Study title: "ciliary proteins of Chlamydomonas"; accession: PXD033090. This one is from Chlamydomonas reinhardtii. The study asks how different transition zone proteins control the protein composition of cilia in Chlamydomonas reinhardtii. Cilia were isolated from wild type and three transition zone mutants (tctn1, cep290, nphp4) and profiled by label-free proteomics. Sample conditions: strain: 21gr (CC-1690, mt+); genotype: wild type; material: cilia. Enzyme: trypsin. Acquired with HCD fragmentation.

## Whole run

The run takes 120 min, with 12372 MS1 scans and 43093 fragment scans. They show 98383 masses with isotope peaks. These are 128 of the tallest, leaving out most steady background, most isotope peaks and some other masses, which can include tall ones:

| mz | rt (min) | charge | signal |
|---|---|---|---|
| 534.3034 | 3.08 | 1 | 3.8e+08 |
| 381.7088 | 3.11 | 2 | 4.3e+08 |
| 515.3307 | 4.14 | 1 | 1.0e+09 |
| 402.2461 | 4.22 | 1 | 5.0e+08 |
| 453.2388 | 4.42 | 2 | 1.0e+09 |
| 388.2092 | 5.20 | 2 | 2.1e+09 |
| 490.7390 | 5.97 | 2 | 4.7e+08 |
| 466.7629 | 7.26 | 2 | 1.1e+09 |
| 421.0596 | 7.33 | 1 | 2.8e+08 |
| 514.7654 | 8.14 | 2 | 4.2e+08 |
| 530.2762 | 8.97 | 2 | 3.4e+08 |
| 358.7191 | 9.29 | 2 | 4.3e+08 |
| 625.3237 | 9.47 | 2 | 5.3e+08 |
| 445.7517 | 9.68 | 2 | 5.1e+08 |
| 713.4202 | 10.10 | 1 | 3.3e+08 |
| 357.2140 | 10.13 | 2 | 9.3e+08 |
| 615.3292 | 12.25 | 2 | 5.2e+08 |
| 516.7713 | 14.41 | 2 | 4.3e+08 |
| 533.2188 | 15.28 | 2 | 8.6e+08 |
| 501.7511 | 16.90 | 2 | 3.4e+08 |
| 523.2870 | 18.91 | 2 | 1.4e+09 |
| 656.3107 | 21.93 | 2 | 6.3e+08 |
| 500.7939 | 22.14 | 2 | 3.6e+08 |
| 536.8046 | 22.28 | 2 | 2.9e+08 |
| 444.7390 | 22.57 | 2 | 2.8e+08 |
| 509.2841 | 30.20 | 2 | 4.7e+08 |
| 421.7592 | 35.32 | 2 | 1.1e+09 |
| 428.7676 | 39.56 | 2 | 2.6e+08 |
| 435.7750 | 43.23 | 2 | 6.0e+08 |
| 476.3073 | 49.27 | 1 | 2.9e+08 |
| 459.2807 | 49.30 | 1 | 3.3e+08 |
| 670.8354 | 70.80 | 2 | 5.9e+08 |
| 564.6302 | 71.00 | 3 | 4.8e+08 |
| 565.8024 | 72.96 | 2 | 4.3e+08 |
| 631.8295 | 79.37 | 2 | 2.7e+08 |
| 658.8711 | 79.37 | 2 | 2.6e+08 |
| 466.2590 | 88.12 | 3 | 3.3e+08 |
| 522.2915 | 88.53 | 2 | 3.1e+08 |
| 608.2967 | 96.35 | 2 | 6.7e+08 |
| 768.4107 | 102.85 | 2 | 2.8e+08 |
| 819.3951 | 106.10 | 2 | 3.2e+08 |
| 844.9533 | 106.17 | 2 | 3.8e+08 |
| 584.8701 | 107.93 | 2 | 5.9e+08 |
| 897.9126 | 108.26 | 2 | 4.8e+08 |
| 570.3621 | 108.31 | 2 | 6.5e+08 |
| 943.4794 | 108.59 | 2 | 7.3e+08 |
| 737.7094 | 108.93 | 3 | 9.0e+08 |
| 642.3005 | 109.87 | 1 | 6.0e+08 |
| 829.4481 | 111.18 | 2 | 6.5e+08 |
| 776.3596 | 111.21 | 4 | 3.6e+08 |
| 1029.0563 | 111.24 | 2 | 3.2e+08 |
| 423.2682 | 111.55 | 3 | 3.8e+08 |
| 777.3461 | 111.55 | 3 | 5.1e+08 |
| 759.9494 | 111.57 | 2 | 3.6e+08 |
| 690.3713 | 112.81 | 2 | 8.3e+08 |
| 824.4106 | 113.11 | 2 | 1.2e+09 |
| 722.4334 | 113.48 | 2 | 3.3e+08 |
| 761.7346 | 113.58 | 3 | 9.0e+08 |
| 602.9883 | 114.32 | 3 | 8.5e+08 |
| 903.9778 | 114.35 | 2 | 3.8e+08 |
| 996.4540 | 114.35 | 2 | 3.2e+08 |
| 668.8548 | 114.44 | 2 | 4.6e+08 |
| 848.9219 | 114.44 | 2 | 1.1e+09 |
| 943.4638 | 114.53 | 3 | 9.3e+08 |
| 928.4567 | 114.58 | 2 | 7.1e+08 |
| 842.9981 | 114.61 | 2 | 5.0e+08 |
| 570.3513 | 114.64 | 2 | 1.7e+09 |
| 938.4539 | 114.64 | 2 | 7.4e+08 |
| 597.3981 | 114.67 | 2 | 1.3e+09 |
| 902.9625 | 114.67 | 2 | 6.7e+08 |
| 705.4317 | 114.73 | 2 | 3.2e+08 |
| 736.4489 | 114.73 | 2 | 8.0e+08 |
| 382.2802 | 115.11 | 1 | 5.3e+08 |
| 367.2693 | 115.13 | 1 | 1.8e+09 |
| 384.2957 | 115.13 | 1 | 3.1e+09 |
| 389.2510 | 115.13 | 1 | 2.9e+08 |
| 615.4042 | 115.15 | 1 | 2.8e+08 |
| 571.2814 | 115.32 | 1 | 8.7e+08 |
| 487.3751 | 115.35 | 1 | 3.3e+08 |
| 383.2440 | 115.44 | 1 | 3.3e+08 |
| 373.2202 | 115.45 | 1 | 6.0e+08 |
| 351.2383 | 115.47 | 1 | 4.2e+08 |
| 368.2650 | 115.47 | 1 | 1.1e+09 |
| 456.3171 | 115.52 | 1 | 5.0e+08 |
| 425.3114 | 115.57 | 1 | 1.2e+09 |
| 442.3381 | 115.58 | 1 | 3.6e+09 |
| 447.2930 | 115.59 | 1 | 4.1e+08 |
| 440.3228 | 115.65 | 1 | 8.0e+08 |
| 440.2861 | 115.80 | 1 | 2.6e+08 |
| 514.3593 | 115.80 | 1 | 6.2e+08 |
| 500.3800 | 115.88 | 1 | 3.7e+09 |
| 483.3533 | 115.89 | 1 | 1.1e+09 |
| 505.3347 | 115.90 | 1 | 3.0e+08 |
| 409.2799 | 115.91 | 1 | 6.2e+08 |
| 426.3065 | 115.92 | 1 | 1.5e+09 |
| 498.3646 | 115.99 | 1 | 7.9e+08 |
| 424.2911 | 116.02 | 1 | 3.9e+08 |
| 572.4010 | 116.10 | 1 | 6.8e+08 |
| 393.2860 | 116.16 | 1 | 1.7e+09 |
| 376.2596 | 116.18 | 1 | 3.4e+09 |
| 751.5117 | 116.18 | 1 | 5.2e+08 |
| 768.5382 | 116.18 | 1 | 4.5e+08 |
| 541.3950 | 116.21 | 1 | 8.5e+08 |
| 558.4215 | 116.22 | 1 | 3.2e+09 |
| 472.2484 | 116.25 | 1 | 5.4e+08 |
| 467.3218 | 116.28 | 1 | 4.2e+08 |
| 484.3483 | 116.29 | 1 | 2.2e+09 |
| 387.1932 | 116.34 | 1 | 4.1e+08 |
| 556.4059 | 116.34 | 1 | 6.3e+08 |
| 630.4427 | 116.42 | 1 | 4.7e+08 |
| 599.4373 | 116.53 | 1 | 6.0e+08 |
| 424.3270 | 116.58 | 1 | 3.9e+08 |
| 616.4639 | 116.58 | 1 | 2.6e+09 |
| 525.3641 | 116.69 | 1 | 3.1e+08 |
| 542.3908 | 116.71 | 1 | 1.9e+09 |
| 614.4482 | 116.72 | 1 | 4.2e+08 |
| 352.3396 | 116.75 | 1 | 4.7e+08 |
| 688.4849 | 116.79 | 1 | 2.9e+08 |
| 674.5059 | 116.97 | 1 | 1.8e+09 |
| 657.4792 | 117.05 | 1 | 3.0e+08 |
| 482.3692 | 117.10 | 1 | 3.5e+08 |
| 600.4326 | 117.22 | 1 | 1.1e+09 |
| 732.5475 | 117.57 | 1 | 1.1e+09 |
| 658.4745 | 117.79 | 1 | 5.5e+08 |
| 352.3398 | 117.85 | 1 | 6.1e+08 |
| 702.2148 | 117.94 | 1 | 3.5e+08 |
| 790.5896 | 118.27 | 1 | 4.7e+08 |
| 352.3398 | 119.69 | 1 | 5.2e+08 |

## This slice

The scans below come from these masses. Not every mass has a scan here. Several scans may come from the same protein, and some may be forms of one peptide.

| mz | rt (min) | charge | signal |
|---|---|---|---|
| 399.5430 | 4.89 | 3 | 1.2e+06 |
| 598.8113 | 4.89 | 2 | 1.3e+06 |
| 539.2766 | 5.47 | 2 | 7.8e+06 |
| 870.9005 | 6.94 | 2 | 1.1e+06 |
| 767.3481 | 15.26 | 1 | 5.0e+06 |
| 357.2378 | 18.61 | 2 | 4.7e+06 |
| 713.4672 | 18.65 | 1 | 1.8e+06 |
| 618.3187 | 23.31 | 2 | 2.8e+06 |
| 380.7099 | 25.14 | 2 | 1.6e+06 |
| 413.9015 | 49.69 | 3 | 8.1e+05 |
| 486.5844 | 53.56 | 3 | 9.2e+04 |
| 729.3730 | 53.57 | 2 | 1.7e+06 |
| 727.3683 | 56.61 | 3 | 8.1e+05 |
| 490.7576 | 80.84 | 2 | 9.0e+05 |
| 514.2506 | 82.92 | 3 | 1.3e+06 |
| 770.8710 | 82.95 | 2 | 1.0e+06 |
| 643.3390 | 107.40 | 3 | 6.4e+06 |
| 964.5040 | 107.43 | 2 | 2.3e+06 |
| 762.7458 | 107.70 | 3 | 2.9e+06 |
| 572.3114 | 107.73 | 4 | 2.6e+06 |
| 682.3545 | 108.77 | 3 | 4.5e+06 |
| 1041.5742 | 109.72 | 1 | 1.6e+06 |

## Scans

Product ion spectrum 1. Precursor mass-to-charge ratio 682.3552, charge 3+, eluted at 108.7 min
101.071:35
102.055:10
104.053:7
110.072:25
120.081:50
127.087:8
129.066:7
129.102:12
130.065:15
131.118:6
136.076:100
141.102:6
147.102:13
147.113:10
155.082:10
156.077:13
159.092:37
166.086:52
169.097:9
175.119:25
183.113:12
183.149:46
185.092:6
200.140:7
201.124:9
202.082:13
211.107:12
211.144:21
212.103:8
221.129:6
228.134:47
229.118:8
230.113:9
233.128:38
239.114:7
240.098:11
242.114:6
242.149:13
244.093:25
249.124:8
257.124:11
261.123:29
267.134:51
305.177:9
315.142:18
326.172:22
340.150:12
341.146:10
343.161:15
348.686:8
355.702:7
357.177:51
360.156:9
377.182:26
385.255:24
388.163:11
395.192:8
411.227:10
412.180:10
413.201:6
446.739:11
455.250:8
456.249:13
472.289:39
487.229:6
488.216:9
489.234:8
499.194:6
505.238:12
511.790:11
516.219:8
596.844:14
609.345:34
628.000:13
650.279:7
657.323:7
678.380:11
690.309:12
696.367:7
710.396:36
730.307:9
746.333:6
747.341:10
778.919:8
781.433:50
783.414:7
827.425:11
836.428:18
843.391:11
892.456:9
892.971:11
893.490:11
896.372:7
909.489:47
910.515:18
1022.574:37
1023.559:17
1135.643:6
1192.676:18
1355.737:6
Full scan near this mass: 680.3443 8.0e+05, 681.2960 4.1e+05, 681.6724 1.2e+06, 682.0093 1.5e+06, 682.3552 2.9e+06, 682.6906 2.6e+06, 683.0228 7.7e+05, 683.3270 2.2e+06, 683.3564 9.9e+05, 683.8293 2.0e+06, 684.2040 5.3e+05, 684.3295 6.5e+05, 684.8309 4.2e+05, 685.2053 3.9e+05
Ranking: {"YPLDSNYGIIQATHSPLR": "very strong"}
Ion assignments:
| m/z | ion |
|---|---|
| 136.076 | Imm-Y |
| 781.433 | y7+ |
| 228.134 | y4-NH3++ |
| 909.489 | y8+ |
| 183.149 | internal PL-CO |
| 472.289 | y4+ |
| 233.128 | a2+ |
| 1022.574 | y9+ |
| 710.396 | y6+ |
| 101.071 | Imm-Q |
| 609.345 | y5+ |
| 261.123 | b2+ |
| 175.119 | y1+ |
| 110.072 | Imm-H |
| 385.255 | y3+ |
| 326.172 | internal PLD |
| 211.144 | internal PL |
| 836.428 | y15++ |
| 1192.676 | y11+ |
| 596.844 | y11++ |
| 242.149 | internal IQ |
| 628.000 | y17+++ |
| 202.082 | internal SN |
| 690.309 | b6+ |
| 446.739 | y8-NH3++ |
| 892.971 | y16++ |
| 827.425 | y15-H2O++ |
| 678.380 | y12++ |
| 511.790 | y9++ |
| 305.177 | y5++ |
| 892.456 | y8-NH3+ |
| 201.124 | internal LD-CO |
| 778.919 | y14++ |
| 455.250 | y8++ |
| 489.234 | b4+ |
| 229.118 | internal LD |
| 239.114 | internal TH |
| 355.702 | y6++ |
| 413.201 | internal PLDS |
| 185.092 | internal SP |
| 1355.737 | y12+ |

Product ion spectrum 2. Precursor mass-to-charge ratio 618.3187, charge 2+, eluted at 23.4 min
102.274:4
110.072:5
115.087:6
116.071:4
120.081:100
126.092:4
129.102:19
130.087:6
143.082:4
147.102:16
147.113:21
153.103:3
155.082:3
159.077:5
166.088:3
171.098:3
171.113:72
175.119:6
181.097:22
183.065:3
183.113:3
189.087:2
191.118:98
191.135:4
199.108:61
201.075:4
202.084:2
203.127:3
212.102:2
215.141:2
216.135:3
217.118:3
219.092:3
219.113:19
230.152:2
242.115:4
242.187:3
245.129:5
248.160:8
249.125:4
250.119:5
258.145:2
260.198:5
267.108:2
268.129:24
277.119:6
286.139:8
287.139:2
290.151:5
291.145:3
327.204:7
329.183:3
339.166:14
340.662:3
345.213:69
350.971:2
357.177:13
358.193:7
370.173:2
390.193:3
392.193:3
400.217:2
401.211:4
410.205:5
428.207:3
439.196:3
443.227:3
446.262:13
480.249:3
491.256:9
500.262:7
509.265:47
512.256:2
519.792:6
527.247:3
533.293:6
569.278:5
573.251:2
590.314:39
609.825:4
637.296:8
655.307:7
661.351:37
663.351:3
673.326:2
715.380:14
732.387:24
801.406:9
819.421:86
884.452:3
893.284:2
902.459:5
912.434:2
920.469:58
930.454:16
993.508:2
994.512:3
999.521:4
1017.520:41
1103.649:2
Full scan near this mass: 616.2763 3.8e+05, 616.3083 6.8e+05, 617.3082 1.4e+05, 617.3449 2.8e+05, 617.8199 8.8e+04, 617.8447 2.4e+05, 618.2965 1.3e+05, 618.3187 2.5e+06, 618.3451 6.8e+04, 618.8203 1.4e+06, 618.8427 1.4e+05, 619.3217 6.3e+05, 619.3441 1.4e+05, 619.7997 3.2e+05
Ranking: {"AFPTSAAGSTPTK": "very strong"}
Ion assignments:
| m/z | ion |
|---|---|
| 120.081 | Imm-F |
| 191.118 | a2+ |
| 819.421 | y9+ |
| 171.113 | internal PT-CO |
| 345.213 | y3+ |
| 199.108 | internal PT |
| 920.469 | y10+ |
| 509.265 | y11++ |
| 1017.520 | y11+ |
| 590.314 | y6+ |
| 661.351 | y7+ |
| 268.129 | internal PTS-H2O |
| 732.387 | y8+ |
| 181.097 | internal PT-H2O |
| 147.113 | y1+ |
| 129.102 | y1-H2O+ |
| 219.113 | b2+ |
| 446.262 | y4+ |
| 357.177 | internal PTSA |
| 801.406 | y9-H2O+ |
| 286.139 | internal PTS |
| 248.160 | y2+ |
| 327.204 | y3-H2O+ |
| 500.262 | y11-H2O++ |
| 533.293 | y5+ |
| 130.087 | y1-NH3+ |
| 115.087 | internal AA-CO |
| 159.077 | internal SA |
| 245.129 | internal FP |
| 902.459 | y10-H2O+ |
| 143.082 | internal AA |
| 401.211 | y9-H2O++ |
| 230.152 | y2-H2O+ |
| 189.087 | internal TS |

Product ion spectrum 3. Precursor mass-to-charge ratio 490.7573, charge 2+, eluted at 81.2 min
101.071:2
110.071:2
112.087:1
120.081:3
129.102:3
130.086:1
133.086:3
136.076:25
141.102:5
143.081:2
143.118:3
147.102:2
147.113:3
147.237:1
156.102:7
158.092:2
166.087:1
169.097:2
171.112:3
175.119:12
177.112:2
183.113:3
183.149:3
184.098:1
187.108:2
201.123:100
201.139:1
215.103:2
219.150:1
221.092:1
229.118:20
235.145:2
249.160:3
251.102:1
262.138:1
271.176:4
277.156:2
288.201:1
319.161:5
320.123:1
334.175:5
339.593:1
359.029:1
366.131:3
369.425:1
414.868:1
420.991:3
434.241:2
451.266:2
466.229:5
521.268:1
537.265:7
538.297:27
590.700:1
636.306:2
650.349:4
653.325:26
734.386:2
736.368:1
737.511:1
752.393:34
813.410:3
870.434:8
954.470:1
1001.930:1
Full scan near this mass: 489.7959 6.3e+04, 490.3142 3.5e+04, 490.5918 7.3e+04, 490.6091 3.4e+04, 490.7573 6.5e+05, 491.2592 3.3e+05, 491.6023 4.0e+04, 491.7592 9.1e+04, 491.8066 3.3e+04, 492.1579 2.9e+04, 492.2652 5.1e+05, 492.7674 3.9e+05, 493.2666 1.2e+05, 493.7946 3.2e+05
Ranking: {"DIVDSYLR": "very strong"}
Ion assignments:
| m/z | ion |
|---|---|
| 201.123 | a2+ |
| 752.393 | y6+ |
| 538.297 | y4+ |
| 653.325 | y5+ |
| 136.076 | Imm-Y |
| 229.118 | b2+ |
| 175.119 | y1+ |
| 271.176 | y2-NH3+ |
| 249.160 | internal YL-CO |
| 366.131 | internal DSY |
| 451.266 | y3+ |
| 734.386 | y6-H2O+ |
| 187.108 | internal VD-CO |
| 215.103 | internal VD |
| 434.241 | y3-NH3+ |
| 277.156 | internal YL |
| 158.092 | y1-NH3+ |
| 288.201 | y2+ |
| 251.102 | internal SY |
| 521.268 | y4-NH3+ |
| 112.087 | Imm-R-NH3 |

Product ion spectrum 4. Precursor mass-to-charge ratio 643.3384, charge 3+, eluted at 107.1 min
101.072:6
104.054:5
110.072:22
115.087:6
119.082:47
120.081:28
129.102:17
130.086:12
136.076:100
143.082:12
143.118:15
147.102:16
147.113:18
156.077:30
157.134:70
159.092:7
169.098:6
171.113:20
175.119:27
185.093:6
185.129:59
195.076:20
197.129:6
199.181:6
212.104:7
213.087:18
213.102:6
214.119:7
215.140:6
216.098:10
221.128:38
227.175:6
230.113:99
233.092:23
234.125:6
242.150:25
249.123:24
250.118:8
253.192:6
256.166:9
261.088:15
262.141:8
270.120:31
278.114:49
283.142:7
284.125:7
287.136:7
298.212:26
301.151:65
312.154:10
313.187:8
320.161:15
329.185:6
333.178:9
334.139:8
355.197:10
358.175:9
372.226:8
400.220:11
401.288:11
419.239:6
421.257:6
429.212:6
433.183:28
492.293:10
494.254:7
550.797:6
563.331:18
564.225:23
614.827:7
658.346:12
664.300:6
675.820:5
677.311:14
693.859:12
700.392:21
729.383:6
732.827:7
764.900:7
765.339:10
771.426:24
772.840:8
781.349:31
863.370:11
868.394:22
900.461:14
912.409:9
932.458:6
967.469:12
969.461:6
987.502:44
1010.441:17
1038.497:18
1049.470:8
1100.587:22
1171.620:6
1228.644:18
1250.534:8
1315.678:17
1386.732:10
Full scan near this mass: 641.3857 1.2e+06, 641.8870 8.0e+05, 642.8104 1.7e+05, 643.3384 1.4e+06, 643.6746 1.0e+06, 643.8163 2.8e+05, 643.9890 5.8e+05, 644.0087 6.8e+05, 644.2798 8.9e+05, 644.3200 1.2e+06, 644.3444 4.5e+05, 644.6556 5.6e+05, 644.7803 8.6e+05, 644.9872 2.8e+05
Ranking: {"TQAVAAASGALSEAHAAFVR": "very strong"}
Ion assignments:
| m/z | ion |
|---|---|
| 230.113 | b2+ |
| 301.151 | b3+ |
| 987.502 | y9+ |
| 120.081 | Imm-F |
| 175.119 | y1+ |
| 242.150 | internal AVA |
| 771.426 | y7+ |
| 110.072 | Imm-H |
| 1100.587 | y10+ |
| 700.392 | y6+ |
| 563.331 | y5+ |
| 213.087 | b2-NH3+ |
| 1228.644 | y12+ |
| 1315.678 | y13+ |
| 900.461 | y8+ |
| 658.346 | y13++ |
| 693.859 | y14++ |
| 400.220 | b4+ |
| 492.293 | y4+ |
| 216.098 | internal ASG |
| 313.187 | internal AVAA |
| 372.226 | a4+ |
| 287.136 | internal AASG |
| 614.827 | y12++ |
| 284.125 | b3-NH3+ |
| 214.119 | internal AAA |
| 283.142 | b3-H2O+ |
| 494.254 | y9++ |
| 212.104 | b2-H2O+ |
| 764.900 | y16++ |
| 729.383 | y15++ |
| 101.072 | Imm-Q |
| 329.185 | internal SGAL |
| 550.797 | y10++ |
| 421.257 | y3+ |
| 1171.620 | y11+ |

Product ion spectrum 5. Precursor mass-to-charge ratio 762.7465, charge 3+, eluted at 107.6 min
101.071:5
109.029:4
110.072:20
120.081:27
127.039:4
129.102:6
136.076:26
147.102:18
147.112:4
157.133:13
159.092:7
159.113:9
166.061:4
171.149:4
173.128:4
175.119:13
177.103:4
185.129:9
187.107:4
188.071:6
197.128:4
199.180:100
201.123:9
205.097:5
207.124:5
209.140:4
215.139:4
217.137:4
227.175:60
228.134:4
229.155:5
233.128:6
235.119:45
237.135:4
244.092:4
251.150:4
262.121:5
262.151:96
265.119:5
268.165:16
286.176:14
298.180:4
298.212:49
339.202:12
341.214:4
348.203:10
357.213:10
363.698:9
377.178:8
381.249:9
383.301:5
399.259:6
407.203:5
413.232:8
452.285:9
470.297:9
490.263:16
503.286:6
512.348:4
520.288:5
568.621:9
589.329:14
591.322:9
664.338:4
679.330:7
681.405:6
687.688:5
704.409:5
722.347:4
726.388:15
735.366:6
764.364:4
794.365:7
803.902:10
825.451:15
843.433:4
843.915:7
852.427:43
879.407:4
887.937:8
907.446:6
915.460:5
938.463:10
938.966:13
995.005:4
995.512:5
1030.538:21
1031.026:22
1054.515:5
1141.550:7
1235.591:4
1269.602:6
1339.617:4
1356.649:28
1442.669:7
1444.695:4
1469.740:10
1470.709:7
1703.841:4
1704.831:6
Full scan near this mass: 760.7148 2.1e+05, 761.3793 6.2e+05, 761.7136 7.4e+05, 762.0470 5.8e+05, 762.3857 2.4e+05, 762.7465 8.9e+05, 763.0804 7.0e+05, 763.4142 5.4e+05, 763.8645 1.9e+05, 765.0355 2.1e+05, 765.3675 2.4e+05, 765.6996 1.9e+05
Ranking: {"LIAITAPHISQSNDVHVLDSR": "very strong"}
Ion assignments:
| m/z | ion |
|---|---|
| 199.180 | a2+ |
| 262.151 | y2+ |
| 227.175 | b2+ |
| 298.212 | b3+ |
| 235.119 | internal PH |
| 852.427 | y15++ |
| 1356.649 | y12+ |
| 1030.538 | y19++ |
| 110.072 | Imm-H |
| 490.263 | y4+ |
| 268.165 | internal AIT-H2O |
| 726.388 | y6+ |
| 825.451 | y7+ |
| 589.329 | y5+ |
| 286.176 | internal AIT |
| 175.119 | y1+ |
| 938.966 | y17++ isotope |
| 157.133 | internal IA-CO |
| 1469.740 | y13+ |
| 357.213 | internal AITA |
| 803.902 | y14++ |
| 938.463 | y17++ |
| 348.203 | internal PHI |
| 185.129 | internal IA |
| 201.123 | internal IS |
| 363.698 | y6++ |
| 887.937 | y16++ |
| 377.178 | y3+ |
| 413.232 | y7++ |
| 843.915 | y15-NH3++ |
| 1141.550 | y10+ |
| 735.366 | y13++ |
| 399.259 | internal IAIT |
| 1704.831 | y15+ isotope |
| 1269.602 | y11+ |
| 101.071 | Imm-Q |
| 1054.515 | y9+ |
| 995.512 | y18++ isotope |
| 207.124 | internal PH-CO |
| 407.203 | internal TAPH |
| 251.150 | internal HI |
| 843.433 | y15-H2O++ |
| 512.348 | b5+ |
| 197.128 | internal IT-H2O |
| 215.139 | internal IT |
| 237.135 | internal VH |
| 209.140 | internal VH-CO |
| 1703.841 | y15+ |
| 173.128 | internal IS-CO |
| 995.005 | y18++ |
| 1339.617 | y12-NH3+ |

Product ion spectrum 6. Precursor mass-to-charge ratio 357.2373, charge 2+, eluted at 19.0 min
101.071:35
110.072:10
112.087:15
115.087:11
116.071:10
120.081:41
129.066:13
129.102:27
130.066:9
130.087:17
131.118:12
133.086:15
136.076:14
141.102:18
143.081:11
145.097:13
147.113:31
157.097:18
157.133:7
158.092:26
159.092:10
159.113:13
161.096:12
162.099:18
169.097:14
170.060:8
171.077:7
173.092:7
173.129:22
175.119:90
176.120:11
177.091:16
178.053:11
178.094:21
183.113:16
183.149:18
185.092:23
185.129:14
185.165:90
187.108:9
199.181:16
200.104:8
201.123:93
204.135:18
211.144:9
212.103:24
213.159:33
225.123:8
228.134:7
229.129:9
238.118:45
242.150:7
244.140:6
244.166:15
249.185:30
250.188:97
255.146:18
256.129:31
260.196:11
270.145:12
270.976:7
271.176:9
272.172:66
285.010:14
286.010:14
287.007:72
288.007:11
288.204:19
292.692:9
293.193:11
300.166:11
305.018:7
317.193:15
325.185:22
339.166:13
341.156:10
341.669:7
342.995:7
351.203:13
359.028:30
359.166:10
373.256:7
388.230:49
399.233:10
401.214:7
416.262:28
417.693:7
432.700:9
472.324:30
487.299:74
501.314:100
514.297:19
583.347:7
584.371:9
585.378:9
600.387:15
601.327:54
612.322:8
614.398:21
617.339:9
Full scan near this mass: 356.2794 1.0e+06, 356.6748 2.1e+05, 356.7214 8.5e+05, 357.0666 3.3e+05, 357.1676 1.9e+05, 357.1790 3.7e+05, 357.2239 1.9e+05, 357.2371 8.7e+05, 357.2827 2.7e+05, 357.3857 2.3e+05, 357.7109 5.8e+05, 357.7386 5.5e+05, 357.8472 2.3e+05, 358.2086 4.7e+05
Ranking: {"VLLAAAR": "strong"}
Ion assignments:
| m/z | ion |
|---|---|
| 501.314 | y5+ |
| 175.119 | y1+ |
| 185.165 | a2+ |
| 388.230 | y4+ |
| 213.159 | b2+ |
| 158.092 | y1-NH3+ |
| 614.398 | y6+ |
| 317.193 | y3+ |
| 112.087 | Imm-R-NH3 |
| 300.166 | y3-NH3+ |
| 229.129 | y2-NH3+ |

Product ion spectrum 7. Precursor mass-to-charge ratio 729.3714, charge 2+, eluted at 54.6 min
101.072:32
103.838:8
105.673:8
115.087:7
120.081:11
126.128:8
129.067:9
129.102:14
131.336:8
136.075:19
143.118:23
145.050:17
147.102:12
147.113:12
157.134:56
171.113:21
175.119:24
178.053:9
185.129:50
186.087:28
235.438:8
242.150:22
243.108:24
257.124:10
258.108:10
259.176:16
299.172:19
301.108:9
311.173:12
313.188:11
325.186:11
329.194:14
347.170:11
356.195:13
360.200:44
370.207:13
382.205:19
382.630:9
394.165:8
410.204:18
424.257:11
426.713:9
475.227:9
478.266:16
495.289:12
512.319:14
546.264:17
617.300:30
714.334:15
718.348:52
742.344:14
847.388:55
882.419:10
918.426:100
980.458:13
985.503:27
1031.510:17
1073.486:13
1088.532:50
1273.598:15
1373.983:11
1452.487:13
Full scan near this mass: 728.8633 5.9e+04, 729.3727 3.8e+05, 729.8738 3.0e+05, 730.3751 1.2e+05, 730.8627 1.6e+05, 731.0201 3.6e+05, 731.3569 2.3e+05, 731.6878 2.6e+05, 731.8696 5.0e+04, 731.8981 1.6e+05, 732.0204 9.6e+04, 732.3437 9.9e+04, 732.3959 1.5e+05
Ranking: {"ALGQGLAETAADNAR": "very strong"}
Ion assignments:
| m/z | ion |
|---|---|
| 918.426 | y9+ |
| 157.134 | a2+ |
| 847.388 | y8+ |
| 718.348 | y7+ |
| 185.129 | b2+ |
| 1088.532 | y11+ |
| 360.200 | y3+ |
| 101.072 | Imm-Q |
| 617.300 | y6+ |
| 186.087 | internal GQ |
| 175.119 | y1+ |
| 243.108 | internal GQG |
| 143.118 | internal LG-CO |
| 242.150 | b3+ |
| 171.113 | internal LG |
| 299.172 | internal LGQ |
| 410.204 | b5-NH3+ |
| 546.264 | y5+ |
| 1031.510 | y10+ |
| 370.207 | b4+ |
| 356.195 | internal LGQG |
| 258.108 | internal AAD |
| 475.227 | y4+ |

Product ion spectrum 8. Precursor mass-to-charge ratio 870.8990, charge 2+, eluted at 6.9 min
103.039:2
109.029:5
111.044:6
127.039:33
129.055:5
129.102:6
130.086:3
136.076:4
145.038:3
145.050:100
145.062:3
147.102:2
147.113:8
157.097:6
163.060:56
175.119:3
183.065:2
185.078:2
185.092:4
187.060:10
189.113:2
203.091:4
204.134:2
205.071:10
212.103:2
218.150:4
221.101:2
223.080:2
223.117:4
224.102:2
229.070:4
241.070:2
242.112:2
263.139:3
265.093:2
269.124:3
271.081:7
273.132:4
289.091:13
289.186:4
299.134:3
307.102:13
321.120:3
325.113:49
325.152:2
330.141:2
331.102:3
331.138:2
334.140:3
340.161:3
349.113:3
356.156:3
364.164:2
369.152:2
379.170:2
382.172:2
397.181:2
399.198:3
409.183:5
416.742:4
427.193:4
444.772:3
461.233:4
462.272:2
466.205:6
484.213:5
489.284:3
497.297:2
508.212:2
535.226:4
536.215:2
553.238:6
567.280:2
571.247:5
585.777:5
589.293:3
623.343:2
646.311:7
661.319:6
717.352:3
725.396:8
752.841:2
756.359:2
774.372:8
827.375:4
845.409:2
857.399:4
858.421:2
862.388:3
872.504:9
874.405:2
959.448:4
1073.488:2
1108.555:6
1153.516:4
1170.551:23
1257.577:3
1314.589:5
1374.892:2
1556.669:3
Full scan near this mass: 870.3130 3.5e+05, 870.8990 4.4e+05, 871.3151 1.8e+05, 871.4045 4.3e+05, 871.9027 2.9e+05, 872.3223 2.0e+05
Ranking: {"SPGGGAGSPNGGAGAGGAGDAAK": "very strong"}
Ion assignments:
| m/z | ion |
|---|---|
| 1170.551 | y15+ |
| 774.372 | y10+ |
| 147.113 | y1+ |
| 646.311 | y8+ |
| 157.097 | a2+ |
| 553.238 | b8-H2O+ |
| 129.102 | y1-H2O+ |
| 466.205 | b7-H2O+ |
| 1314.589 | y17+ |
| 571.247 | b8+ |
| 585.777 | y15++ |
| 409.183 | b6-H2O+ |
| 484.213 | b7+ |
| 289.186 | y3+ |
| 827.375 | y22++ |
| 959.448 | y13+ |
| 461.233 | y5+ |
| 185.092 | b2+ |
| 427.193 | b6+ |
| 218.150 | y2+ |
| 1153.516 | y15-NH3+ |
| 399.198 | a6+ |
| 269.124 | internal PNG |
| 717.352 | y9+ |
| 130.086 | y1-NH3+ |
| 299.134 | b4+ |
| 1257.577 | y16+ |
| 862.388 | precursor-NH3++ |
| 340.161 | internal PGGGA |
| 589.293 | y7+ |
| 356.156 | b5+ |
| 397.181 | internal PNGGA |
| 242.112 | b3+ |
| 756.359 | y10-H2O+ |
| 1073.488 | y14+ |
| 224.102 | b3-H2O+ |
| 845.409 | y11+ |
| 212.103 | internal PGG |

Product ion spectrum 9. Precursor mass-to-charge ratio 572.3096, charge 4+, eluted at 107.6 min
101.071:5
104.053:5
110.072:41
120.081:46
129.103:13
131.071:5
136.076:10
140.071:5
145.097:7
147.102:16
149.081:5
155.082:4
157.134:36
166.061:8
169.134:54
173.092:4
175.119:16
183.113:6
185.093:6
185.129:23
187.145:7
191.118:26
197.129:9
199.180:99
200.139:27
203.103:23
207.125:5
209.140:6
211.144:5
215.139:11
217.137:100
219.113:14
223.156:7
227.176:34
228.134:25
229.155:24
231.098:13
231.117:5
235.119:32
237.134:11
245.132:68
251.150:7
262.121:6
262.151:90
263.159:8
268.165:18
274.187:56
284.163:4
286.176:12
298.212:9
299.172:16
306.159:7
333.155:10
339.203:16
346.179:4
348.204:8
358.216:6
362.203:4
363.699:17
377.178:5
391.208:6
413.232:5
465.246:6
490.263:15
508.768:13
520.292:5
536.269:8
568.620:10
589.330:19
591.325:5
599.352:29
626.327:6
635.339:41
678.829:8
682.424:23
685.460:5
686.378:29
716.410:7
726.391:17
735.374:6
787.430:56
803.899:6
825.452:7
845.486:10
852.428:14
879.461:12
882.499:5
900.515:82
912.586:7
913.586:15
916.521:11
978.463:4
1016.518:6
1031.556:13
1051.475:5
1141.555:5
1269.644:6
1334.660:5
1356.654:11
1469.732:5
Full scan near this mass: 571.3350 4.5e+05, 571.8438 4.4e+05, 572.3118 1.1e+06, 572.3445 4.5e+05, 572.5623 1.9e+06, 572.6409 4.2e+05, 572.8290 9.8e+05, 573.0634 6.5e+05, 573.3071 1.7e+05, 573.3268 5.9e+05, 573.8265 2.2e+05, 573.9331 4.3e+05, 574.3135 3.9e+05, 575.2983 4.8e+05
The same neutral mass as scan 5, in a different charge state and at about the same time. The peaks in common include scan 5's y7+, y7++, y10+, y12+, y13+, y13++, y14++ and y15++.
Ranking: {"LIAITAPHISQSNDVHVLDSR": "very strong"}
Ion assignments:
| m/z | ion |
|---|---|
| 199.180 | a2+ |
| 262.151 | y2+ |
| 110.072 | Imm-H |
| 227.176 | b2+ |
| 589.330 | y5+ |
| 268.165 | internal AIT-H2O |
| 363.699 | y6++ |
| 726.391 | y6+ |
| 175.119 | y1+ |
| 490.263 | y4+ |
| 852.428 | y15++ |
| 286.176 | internal AIT |
| 1356.654 | y12+ |
| 568.620 | y15+++ |
| 298.212 | b3+ |
| 536.269 | y14+++ |
| 678.829 | y12++ |
| 348.204 | internal PHI |
| 825.452 | y7+ |
| 735.374 | y13++ |
| 803.899 | y14++ |
| 465.246 | internal HVLD |
| 413.232 | y7++ |
| 1469.732 | y13+ |
| 377.178 | y3+ |
| 1141.555 | y10+ |
| 101.071 | Imm-Q |
Likely interfering peptide: IMLTSPLDVR [z=2] - b2+ 245.132, y2+ 274.187, b3+ 358.216, y5+ 599.352, y6+ 686.378, y7+ 787.430, y8+ 900.515, y9+ 1031.556

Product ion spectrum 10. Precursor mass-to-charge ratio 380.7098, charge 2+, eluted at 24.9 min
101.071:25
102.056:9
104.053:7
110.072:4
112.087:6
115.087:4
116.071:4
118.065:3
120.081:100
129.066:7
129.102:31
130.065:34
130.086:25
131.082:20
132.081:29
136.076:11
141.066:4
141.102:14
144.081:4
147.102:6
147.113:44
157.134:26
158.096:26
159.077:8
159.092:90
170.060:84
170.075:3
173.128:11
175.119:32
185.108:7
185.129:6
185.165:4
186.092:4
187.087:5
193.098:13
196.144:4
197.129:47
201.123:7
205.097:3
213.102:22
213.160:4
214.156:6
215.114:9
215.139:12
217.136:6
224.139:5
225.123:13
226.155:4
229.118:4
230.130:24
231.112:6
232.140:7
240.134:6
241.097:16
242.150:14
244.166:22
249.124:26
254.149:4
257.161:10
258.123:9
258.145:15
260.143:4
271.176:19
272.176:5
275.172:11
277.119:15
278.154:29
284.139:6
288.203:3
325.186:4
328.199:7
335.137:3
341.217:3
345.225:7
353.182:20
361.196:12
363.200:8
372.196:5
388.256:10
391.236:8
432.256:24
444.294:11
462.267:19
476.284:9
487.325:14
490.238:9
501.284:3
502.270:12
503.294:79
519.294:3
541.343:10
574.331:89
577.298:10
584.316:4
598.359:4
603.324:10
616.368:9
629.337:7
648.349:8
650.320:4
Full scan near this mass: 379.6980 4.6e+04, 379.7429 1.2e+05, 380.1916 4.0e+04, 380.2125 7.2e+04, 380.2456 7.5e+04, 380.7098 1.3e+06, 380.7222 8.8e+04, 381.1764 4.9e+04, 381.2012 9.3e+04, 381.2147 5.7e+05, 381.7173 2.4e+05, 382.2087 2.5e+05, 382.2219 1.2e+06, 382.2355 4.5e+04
Ranking: {"WAASLGR": "strong"}
Ion assignments:
| m/z | ion |
|---|---|
| 159.092 | Imm-W |
| 574.331 | y6+ |
| 503.294 | y5+ |
| 175.119 | y1+ |
| 230.130 | a2+ |
| 432.256 | y4+ |
| 258.145 | internal SLG |
| 215.114 | y2-NH3+ |
| 258.123 | b2+ |
| 232.140 | y2+ |
| 328.199 | y3-NH3+ |
| 345.225 | y3+ |
| 112.087 | Imm-R-NH3 |
| 240.134 | internal SLG-H2O |
| 372.196 | precursor-NH3++ |

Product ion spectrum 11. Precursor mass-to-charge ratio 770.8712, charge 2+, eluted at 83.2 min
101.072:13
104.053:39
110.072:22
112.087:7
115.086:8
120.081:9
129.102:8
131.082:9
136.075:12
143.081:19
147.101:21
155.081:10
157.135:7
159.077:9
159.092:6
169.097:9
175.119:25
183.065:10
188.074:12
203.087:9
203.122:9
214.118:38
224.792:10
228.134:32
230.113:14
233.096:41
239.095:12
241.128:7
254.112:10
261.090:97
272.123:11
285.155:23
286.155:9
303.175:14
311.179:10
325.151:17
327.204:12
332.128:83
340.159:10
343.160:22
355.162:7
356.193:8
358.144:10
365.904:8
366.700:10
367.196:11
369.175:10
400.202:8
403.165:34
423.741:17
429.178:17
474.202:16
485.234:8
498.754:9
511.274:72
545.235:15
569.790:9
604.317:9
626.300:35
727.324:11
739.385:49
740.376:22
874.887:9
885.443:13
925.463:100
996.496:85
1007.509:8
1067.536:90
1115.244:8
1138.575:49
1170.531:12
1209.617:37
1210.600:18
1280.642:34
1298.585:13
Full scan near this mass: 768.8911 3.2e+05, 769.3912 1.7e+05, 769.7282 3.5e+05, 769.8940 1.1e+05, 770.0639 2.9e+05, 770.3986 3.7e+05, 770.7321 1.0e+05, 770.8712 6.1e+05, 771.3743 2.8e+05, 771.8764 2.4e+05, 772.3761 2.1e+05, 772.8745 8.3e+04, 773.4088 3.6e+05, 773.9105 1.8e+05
Ranking: {"MEAAAAAWLDAHGAR": "very strong"}
Ion assignments:
| m/z | ion |
|---|---|
| 925.463 | y8+ |
| 261.090 | b2+ |
| 1067.536 | y10+ |
| 996.496 | y9+ |
| 332.128 | b3+ |
| 511.274 | y5+ |
| 739.385 | y7+ |
| 1138.575 | y11+ |
| 233.096 | a2+ |
| 104.053 | Imm-M |
| 214.118 | internal AAA |
| 1209.617 | y12+ |
| 626.300 | y6+ |
| 1280.642 | y13+ |
| 403.165 | b4+ |
| 175.119 | y1+ |
| 285.155 | internal AAAA |
| 110.072 | Imm-H |
| 343.160 | internal EAAA |
| 143.081 | internal AA |
| 474.202 | b5+ |
| 545.235 | b6+ |
| 303.175 | y3+ |
| 272.123 | internal EAA |
| 254.112 | internal EAA-H2O |
| 569.790 | y11++ |
| 498.754 | y9++ |
| 115.086 | internal AA-CO |
| 112.087 | Imm-R-NH3 |
| 159.092 | Imm-W |

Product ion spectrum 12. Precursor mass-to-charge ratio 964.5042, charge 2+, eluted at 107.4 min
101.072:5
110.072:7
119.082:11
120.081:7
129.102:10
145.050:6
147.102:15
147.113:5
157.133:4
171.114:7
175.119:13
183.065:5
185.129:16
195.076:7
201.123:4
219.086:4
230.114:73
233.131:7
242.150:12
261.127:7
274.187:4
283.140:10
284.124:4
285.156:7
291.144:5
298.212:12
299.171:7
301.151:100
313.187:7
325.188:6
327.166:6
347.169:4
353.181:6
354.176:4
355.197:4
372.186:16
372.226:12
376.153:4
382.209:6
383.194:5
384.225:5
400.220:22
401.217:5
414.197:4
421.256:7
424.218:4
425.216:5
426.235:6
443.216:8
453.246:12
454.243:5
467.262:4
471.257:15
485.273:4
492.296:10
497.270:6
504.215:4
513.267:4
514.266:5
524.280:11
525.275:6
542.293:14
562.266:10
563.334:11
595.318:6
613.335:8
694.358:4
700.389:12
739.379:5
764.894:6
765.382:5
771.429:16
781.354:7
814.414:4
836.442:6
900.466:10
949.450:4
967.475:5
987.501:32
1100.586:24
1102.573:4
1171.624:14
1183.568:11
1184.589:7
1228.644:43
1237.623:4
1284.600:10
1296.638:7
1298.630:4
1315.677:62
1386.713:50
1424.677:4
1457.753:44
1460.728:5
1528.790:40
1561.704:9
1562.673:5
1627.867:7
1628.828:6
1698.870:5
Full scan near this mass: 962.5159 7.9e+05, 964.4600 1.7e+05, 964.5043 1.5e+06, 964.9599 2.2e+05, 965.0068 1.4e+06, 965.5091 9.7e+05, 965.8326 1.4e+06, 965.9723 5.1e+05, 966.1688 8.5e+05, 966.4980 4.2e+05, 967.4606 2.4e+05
Same neutral mass as scan 4, in a different charge state and at about the same time. The peaks in common include that scan's y7+, y8+, y9+, y10+, y11+, y12+, y13+ and y16++.
Ranking: {"TQAVAAASGALSEAHAAFVR": "very strong"}
Ion assignments:
| m/z | ion |
|---|---|
| 301.151 | b3+ |
| 230.114 | b2+ |
| 1315.677 | y13+ |
| 1386.713 | y14+ |
| 1457.753 | y15+ |
| 1228.644 | y12+ |
| 1528.790 | y16+ |
| 987.501 | y9+ |
| 1100.586 | y10+ |
| 400.220 | b4+ |
| 185.129 | internal AL |
| 771.429 | y7+ |
| 471.257 | b5+ |
| 542.293 | b6+ |
| 1171.624 | y11+ |
| 175.119 | y1+ |
| 372.226 | a4+ |
| 453.246 | b5-H2O+ |
| 700.389 | y6+ |
| 242.150 | internal AVA |
| 563.334 | y5+ |
| 524.280 | b6-H2O+ |
| 283.140 | b3-H2O+ |
| 492.296 | y4+ |
| 900.466 | y8+ |
| 613.335 | b7+ |
| 421.256 | y3+ |
| 299.171 | internal QAV |
| 1627.867 | y17+ |
| 110.072 | Imm-H |
| 171.114 | internal AV |
| 313.187 | internal AVAA |
| 120.081 | Imm-F |
| 595.318 | b7-H2O+ |
| 764.894 | y16++ |
| 382.209 | b4-H2O+ |
| 739.379 | b9-H2O+ |
| 101.072 | Imm-Q |
| 383.194 | b4-NH3+ |
| 201.123 | internal LS |
| 274.187 | y2+ |
| 284.124 | b3-NH3+ |
| 157.133 | internal AL-CO |
Likely interfering peptide: VEQGVVKPGDEVIFLPTHTTANPC(+57.02)TGK [z=3] - y1+ 147.113, b4+ 414.197, b5+ 513.267, y5+ 562.266, y12+ 1284.600

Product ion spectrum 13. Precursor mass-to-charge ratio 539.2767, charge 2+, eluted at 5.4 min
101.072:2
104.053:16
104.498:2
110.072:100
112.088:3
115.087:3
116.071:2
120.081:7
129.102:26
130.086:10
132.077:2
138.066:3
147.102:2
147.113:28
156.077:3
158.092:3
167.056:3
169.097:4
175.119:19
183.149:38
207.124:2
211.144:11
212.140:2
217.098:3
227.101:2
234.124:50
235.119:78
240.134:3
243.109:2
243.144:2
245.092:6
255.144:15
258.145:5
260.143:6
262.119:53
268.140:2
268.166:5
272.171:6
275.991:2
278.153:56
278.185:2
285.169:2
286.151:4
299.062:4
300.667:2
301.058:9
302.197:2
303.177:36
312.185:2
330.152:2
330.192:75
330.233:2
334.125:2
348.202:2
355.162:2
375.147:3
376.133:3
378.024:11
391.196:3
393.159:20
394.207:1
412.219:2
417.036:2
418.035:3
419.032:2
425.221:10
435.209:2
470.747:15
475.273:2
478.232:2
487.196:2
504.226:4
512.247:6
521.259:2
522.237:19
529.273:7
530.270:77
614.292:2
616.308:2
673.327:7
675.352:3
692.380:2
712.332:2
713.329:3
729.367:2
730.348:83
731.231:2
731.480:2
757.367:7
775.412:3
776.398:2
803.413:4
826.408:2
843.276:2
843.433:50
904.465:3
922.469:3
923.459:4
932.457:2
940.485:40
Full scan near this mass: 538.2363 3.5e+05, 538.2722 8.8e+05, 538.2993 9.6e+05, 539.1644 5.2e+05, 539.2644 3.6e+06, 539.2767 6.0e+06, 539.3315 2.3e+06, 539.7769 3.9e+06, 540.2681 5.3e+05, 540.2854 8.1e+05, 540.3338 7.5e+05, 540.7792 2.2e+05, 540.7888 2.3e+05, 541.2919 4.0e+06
Ranking: {"HPLGGSPEQR": "very strong"}
Ion assignments:
| m/z | ion |
|---|---|
| 110.072 | Imm-H |
| 730.348 | y7+ |
| 235.119 | b2+ |
| 530.270 | precursor-H2O++ |
| 330.192 | b3-H2O+ |
| 843.433 | y8+ |
| 940.485 | y9+ |
| 183.149 | internal PL-CO |
| 303.177 | y2+ |
| 175.119 | y1+ |
| 470.747 | y9++ |
| 211.144 | internal PL |
| 673.327 | y6+ |
| 757.367 | b8-H2O+ |
| 529.273 | y4+ |
| 512.247 | y4-NH3+ |
| 268.166 | internal PLG |
| 923.459 | y9-NH3+ |
| 286.151 | y2-NH3+ |
| 158.092 | y1-NH3+ |
| 713.329 | y7-NH3+ |
| 112.088 | Imm-R-NH3 |
| 922.469 | y9-H2O+ |
| 826.408 | y8-NH3+ |
| 412.219 | internal PLGGS |
| 101.072 | Imm-Q |
| 227.101 | internal PE |
| 348.202 | b3+ |
| 207.124 | a2+ |
| 355.162 | internal PEQ |
| 285.169 | y2-H2O+ |
| 616.308 | y5+ |
| 712.332 | y7-H2O+ |

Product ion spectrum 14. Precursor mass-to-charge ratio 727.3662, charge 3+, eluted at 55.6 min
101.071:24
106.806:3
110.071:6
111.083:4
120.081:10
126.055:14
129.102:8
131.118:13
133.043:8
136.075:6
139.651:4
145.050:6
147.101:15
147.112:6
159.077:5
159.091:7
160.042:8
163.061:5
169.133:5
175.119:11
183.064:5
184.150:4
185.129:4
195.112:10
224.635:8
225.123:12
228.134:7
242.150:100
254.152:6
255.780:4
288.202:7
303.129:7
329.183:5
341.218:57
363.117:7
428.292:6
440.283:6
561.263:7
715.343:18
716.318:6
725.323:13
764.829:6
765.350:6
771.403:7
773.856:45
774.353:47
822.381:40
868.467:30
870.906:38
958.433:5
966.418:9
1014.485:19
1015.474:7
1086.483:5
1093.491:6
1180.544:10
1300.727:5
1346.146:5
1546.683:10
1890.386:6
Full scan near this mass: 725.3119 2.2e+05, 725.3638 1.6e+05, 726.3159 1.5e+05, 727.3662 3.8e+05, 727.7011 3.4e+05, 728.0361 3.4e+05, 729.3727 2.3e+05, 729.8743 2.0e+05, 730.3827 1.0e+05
Ranking: {"LQVVPPPPGDSPGHSPGGGASGGR": "strong"}
Ion assignments:
| m/z | ion |
|---|---|
| 242.150 | b2+ |
| 341.218 | b3+ |
| 774.353 | y18++ isotope |
| 773.856 | y18++ |
| 822.381 | y19++ |
| 870.906 | y20++ |
| 101.071 | Imm-Q |
| 715.343 | y9+ |
| 725.323 | y17++ |
| 225.123 | b2-NH3+ |
| 175.119 | y1+ |
| 1180.544 | y14+ |
| 195.112 | internal PP |
| 1546.683 | y18+ |
| 561.263 | y7+ |
| 228.134 | internal QV |
| 440.283 | b4+ |
| 110.071 | Imm-H |
| 765.350 | y18-NH3++ |
| 716.318 | y17-H2O++ |
| 159.077 | internal AS |

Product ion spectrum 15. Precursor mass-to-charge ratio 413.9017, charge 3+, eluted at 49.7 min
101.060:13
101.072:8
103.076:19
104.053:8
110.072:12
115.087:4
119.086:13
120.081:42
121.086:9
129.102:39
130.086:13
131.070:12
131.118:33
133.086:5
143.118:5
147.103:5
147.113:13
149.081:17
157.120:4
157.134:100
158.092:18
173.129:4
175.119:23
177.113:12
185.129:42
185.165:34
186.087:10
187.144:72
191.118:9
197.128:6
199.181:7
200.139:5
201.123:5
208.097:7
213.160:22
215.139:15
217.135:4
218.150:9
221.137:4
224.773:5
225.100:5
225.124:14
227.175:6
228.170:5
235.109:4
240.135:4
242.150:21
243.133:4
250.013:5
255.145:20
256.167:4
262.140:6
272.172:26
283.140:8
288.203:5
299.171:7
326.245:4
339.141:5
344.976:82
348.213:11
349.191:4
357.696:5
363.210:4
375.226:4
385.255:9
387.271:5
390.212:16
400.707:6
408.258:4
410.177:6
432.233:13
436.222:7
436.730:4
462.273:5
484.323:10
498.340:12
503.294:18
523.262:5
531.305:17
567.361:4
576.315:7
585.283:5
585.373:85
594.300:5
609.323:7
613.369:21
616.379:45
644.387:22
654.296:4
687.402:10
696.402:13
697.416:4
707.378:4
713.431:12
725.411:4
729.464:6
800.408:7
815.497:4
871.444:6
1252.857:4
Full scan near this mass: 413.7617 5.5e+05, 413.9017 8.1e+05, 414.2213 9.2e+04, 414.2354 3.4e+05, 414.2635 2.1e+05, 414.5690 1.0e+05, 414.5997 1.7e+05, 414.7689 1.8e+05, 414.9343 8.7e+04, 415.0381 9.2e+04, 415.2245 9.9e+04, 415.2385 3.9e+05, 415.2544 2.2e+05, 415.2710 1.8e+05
Ranking: {"ALALASHNIMAK": "very strong"}
Ion assignments:
| m/z | ion |
|---|---|
| 157.134 | a2+ |
| 185.129 | b2+ |
| 129.102 | y1-H2O+ |
| 147.113 | y1+ |
| 130.086 | y1-NH3+ |
| 110.072 | Imm-H |
| 218.150 | y2+ |
| 104.053 | Imm-M |
| 436.222 | y8++ |
| 576.315 | y5+ |
| 800.408 | y7+ |
| 400.707 | y7++ |
| 871.444 | y8+ |
| 228.170 | a3+ |
| 200.139 | y2-H2O+ |
| 462.273 | y4+ |
| 201.123 | y2-NH3+ |
| 256.167 | b3+ |
| 349.191 | y3+ |
Likely interfering peptide: LQSLLPR [z=2] - y1+ 175.119, b2+ 242.150, y2+ 272.172, y3+ 385.255, y4+ 498.340, y5+ 585.373, y6+ 713.431

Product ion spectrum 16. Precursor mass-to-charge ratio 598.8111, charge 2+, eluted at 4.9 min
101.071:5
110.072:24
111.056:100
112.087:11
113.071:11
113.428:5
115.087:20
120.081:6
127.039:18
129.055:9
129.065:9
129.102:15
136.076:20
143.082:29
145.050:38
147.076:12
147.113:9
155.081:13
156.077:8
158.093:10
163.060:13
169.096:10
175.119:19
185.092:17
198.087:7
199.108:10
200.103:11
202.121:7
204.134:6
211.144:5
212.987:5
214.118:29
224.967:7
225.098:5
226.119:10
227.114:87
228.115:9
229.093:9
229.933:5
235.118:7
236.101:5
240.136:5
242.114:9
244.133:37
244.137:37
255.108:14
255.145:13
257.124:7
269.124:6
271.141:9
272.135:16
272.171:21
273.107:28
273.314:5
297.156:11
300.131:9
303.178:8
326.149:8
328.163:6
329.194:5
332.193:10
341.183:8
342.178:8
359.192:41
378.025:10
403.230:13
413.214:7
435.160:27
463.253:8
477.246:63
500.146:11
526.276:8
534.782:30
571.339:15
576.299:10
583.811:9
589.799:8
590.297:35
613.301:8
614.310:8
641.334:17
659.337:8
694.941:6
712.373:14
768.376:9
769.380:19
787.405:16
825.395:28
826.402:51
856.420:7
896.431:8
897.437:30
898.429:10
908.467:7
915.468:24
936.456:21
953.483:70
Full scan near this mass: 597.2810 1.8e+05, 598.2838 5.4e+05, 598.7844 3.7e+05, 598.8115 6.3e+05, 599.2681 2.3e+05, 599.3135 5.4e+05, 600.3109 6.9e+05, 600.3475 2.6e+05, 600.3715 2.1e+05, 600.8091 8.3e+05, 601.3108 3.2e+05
Ranking: {"SRPGSAGPSRPQ": "very strong"}
Ion assignments:
| m/z | ion |
|---|---|
| 227.114 | b2-NH3+ |
| 953.483 | b10+ |
| 477.246 | b10++ |
| 244.133 | y2+ |
| 244.137 | b2+ |
| 590.297 | precursor-NH3++ |
| 936.456 | b10-NH3+ |
| 641.334 | y6+ |
| 712.373 | y7+ |
| 147.076 | y1+ |
| 112.087 | Imm-R-NH3 |
| 226.119 | y2-H2O+ |
| 242.114 | internal PGS |
| 129.065 | y1-H2O+ |
| 228.115 | b2-NH3+ isotope |
| 589.799 | precursor-H2O++ |
| 613.301 | b7+ |
| 856.420 | y9+ |
| 101.071 | Imm-Q |

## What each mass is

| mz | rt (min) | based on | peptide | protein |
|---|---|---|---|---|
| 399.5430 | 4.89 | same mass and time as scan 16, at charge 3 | SRPGSAGPSRPQ | Uncharacterized protein (A0A2K3DGY1) |
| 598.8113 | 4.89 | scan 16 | SRPGSAGPSRPQ | Uncharacterized protein (A0A2K3DGY1) |
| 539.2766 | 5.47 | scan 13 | HPLGGSPEQR | Uncharacterized protein (A0A2K3DGY1) |
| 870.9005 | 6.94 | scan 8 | SPGGGAGSPNGGAGAGGAGDAAK | Uncharacterized protein (A0A2K3DGY1) |
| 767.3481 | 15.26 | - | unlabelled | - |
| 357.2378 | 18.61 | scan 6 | VLLAAAR | Uncharacterized protein (A0A2K3DGY1) |
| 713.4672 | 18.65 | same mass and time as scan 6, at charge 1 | VLLAAAR | Uncharacterized protein (A0A2K3DGY1) |
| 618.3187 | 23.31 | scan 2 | AFPTSAAGSTPTK | Uncharacterized protein (A0A2K3DGY1) |
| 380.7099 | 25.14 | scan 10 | WAASLGR | Uncharacterized protein (A0A2K3DGY1) |
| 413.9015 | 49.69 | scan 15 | ALALASHNIMAK | Uncharacterized protein (A0A2K3DGY1) |
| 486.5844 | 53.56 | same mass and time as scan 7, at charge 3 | ALGQGLAETAADNAR | Uncharacterized protein (A0A2K3DGY1) |
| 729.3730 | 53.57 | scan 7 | ALGQGLAETAADNAR | Uncharacterized protein (A0A2K3DGY1) |
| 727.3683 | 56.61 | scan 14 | LQVVPPPPGDSPGHSPGGGASGGR | Uncharacterized protein (A0A2K3DGY1) |
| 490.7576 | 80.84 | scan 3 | DIVDSYLR | Uncharacterized protein (A0A2K3DGY1) |
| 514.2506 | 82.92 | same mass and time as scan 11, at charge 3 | MEAAAAAWLDAHGAR | Uncharacterized protein (A0A2K3DGY1) |
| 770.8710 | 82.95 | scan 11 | MEAAAAAWLDAHGAR | Uncharacterized protein (A0A2K3DGY1) |
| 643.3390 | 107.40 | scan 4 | TQAVAAASGALSEAHAAFVR | Uncharacterized protein (A0A2K3DGY1) |
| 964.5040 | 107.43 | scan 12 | TQAVAAASGALSEAHAAFVR | Uncharacterized protein (A0A2K3DGY1) |
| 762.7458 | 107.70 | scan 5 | LIAITAPHISQSNDVHVLDSR | Uncharacterized protein (A0A2K3DGY1) |
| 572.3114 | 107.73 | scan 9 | LIAITAPHISQSNDVHVLDSR | Uncharacterized protein (A0A2K3DGY1) |
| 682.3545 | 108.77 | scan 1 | YPLDSNYGIIQATHSPLR | Uncharacterized protein (A0A2K3DGY1) |
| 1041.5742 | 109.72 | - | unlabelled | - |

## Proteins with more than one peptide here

- Scans 1, 2, 3, 4, 5, 6, 7, 8, 9, 10, 11, 12, 13, 14, 15 and 16: 14 peptides of Uncharacterized protein (CHLRE_08g367250v5, A0A2K3DGY1). These scans cover residues 14-37, 56-63, 178-205, 307-313, 345-359, 423-432, 490-504, 710-742, 753-787, 906-917 and 1011-1028 of its 1631 residues.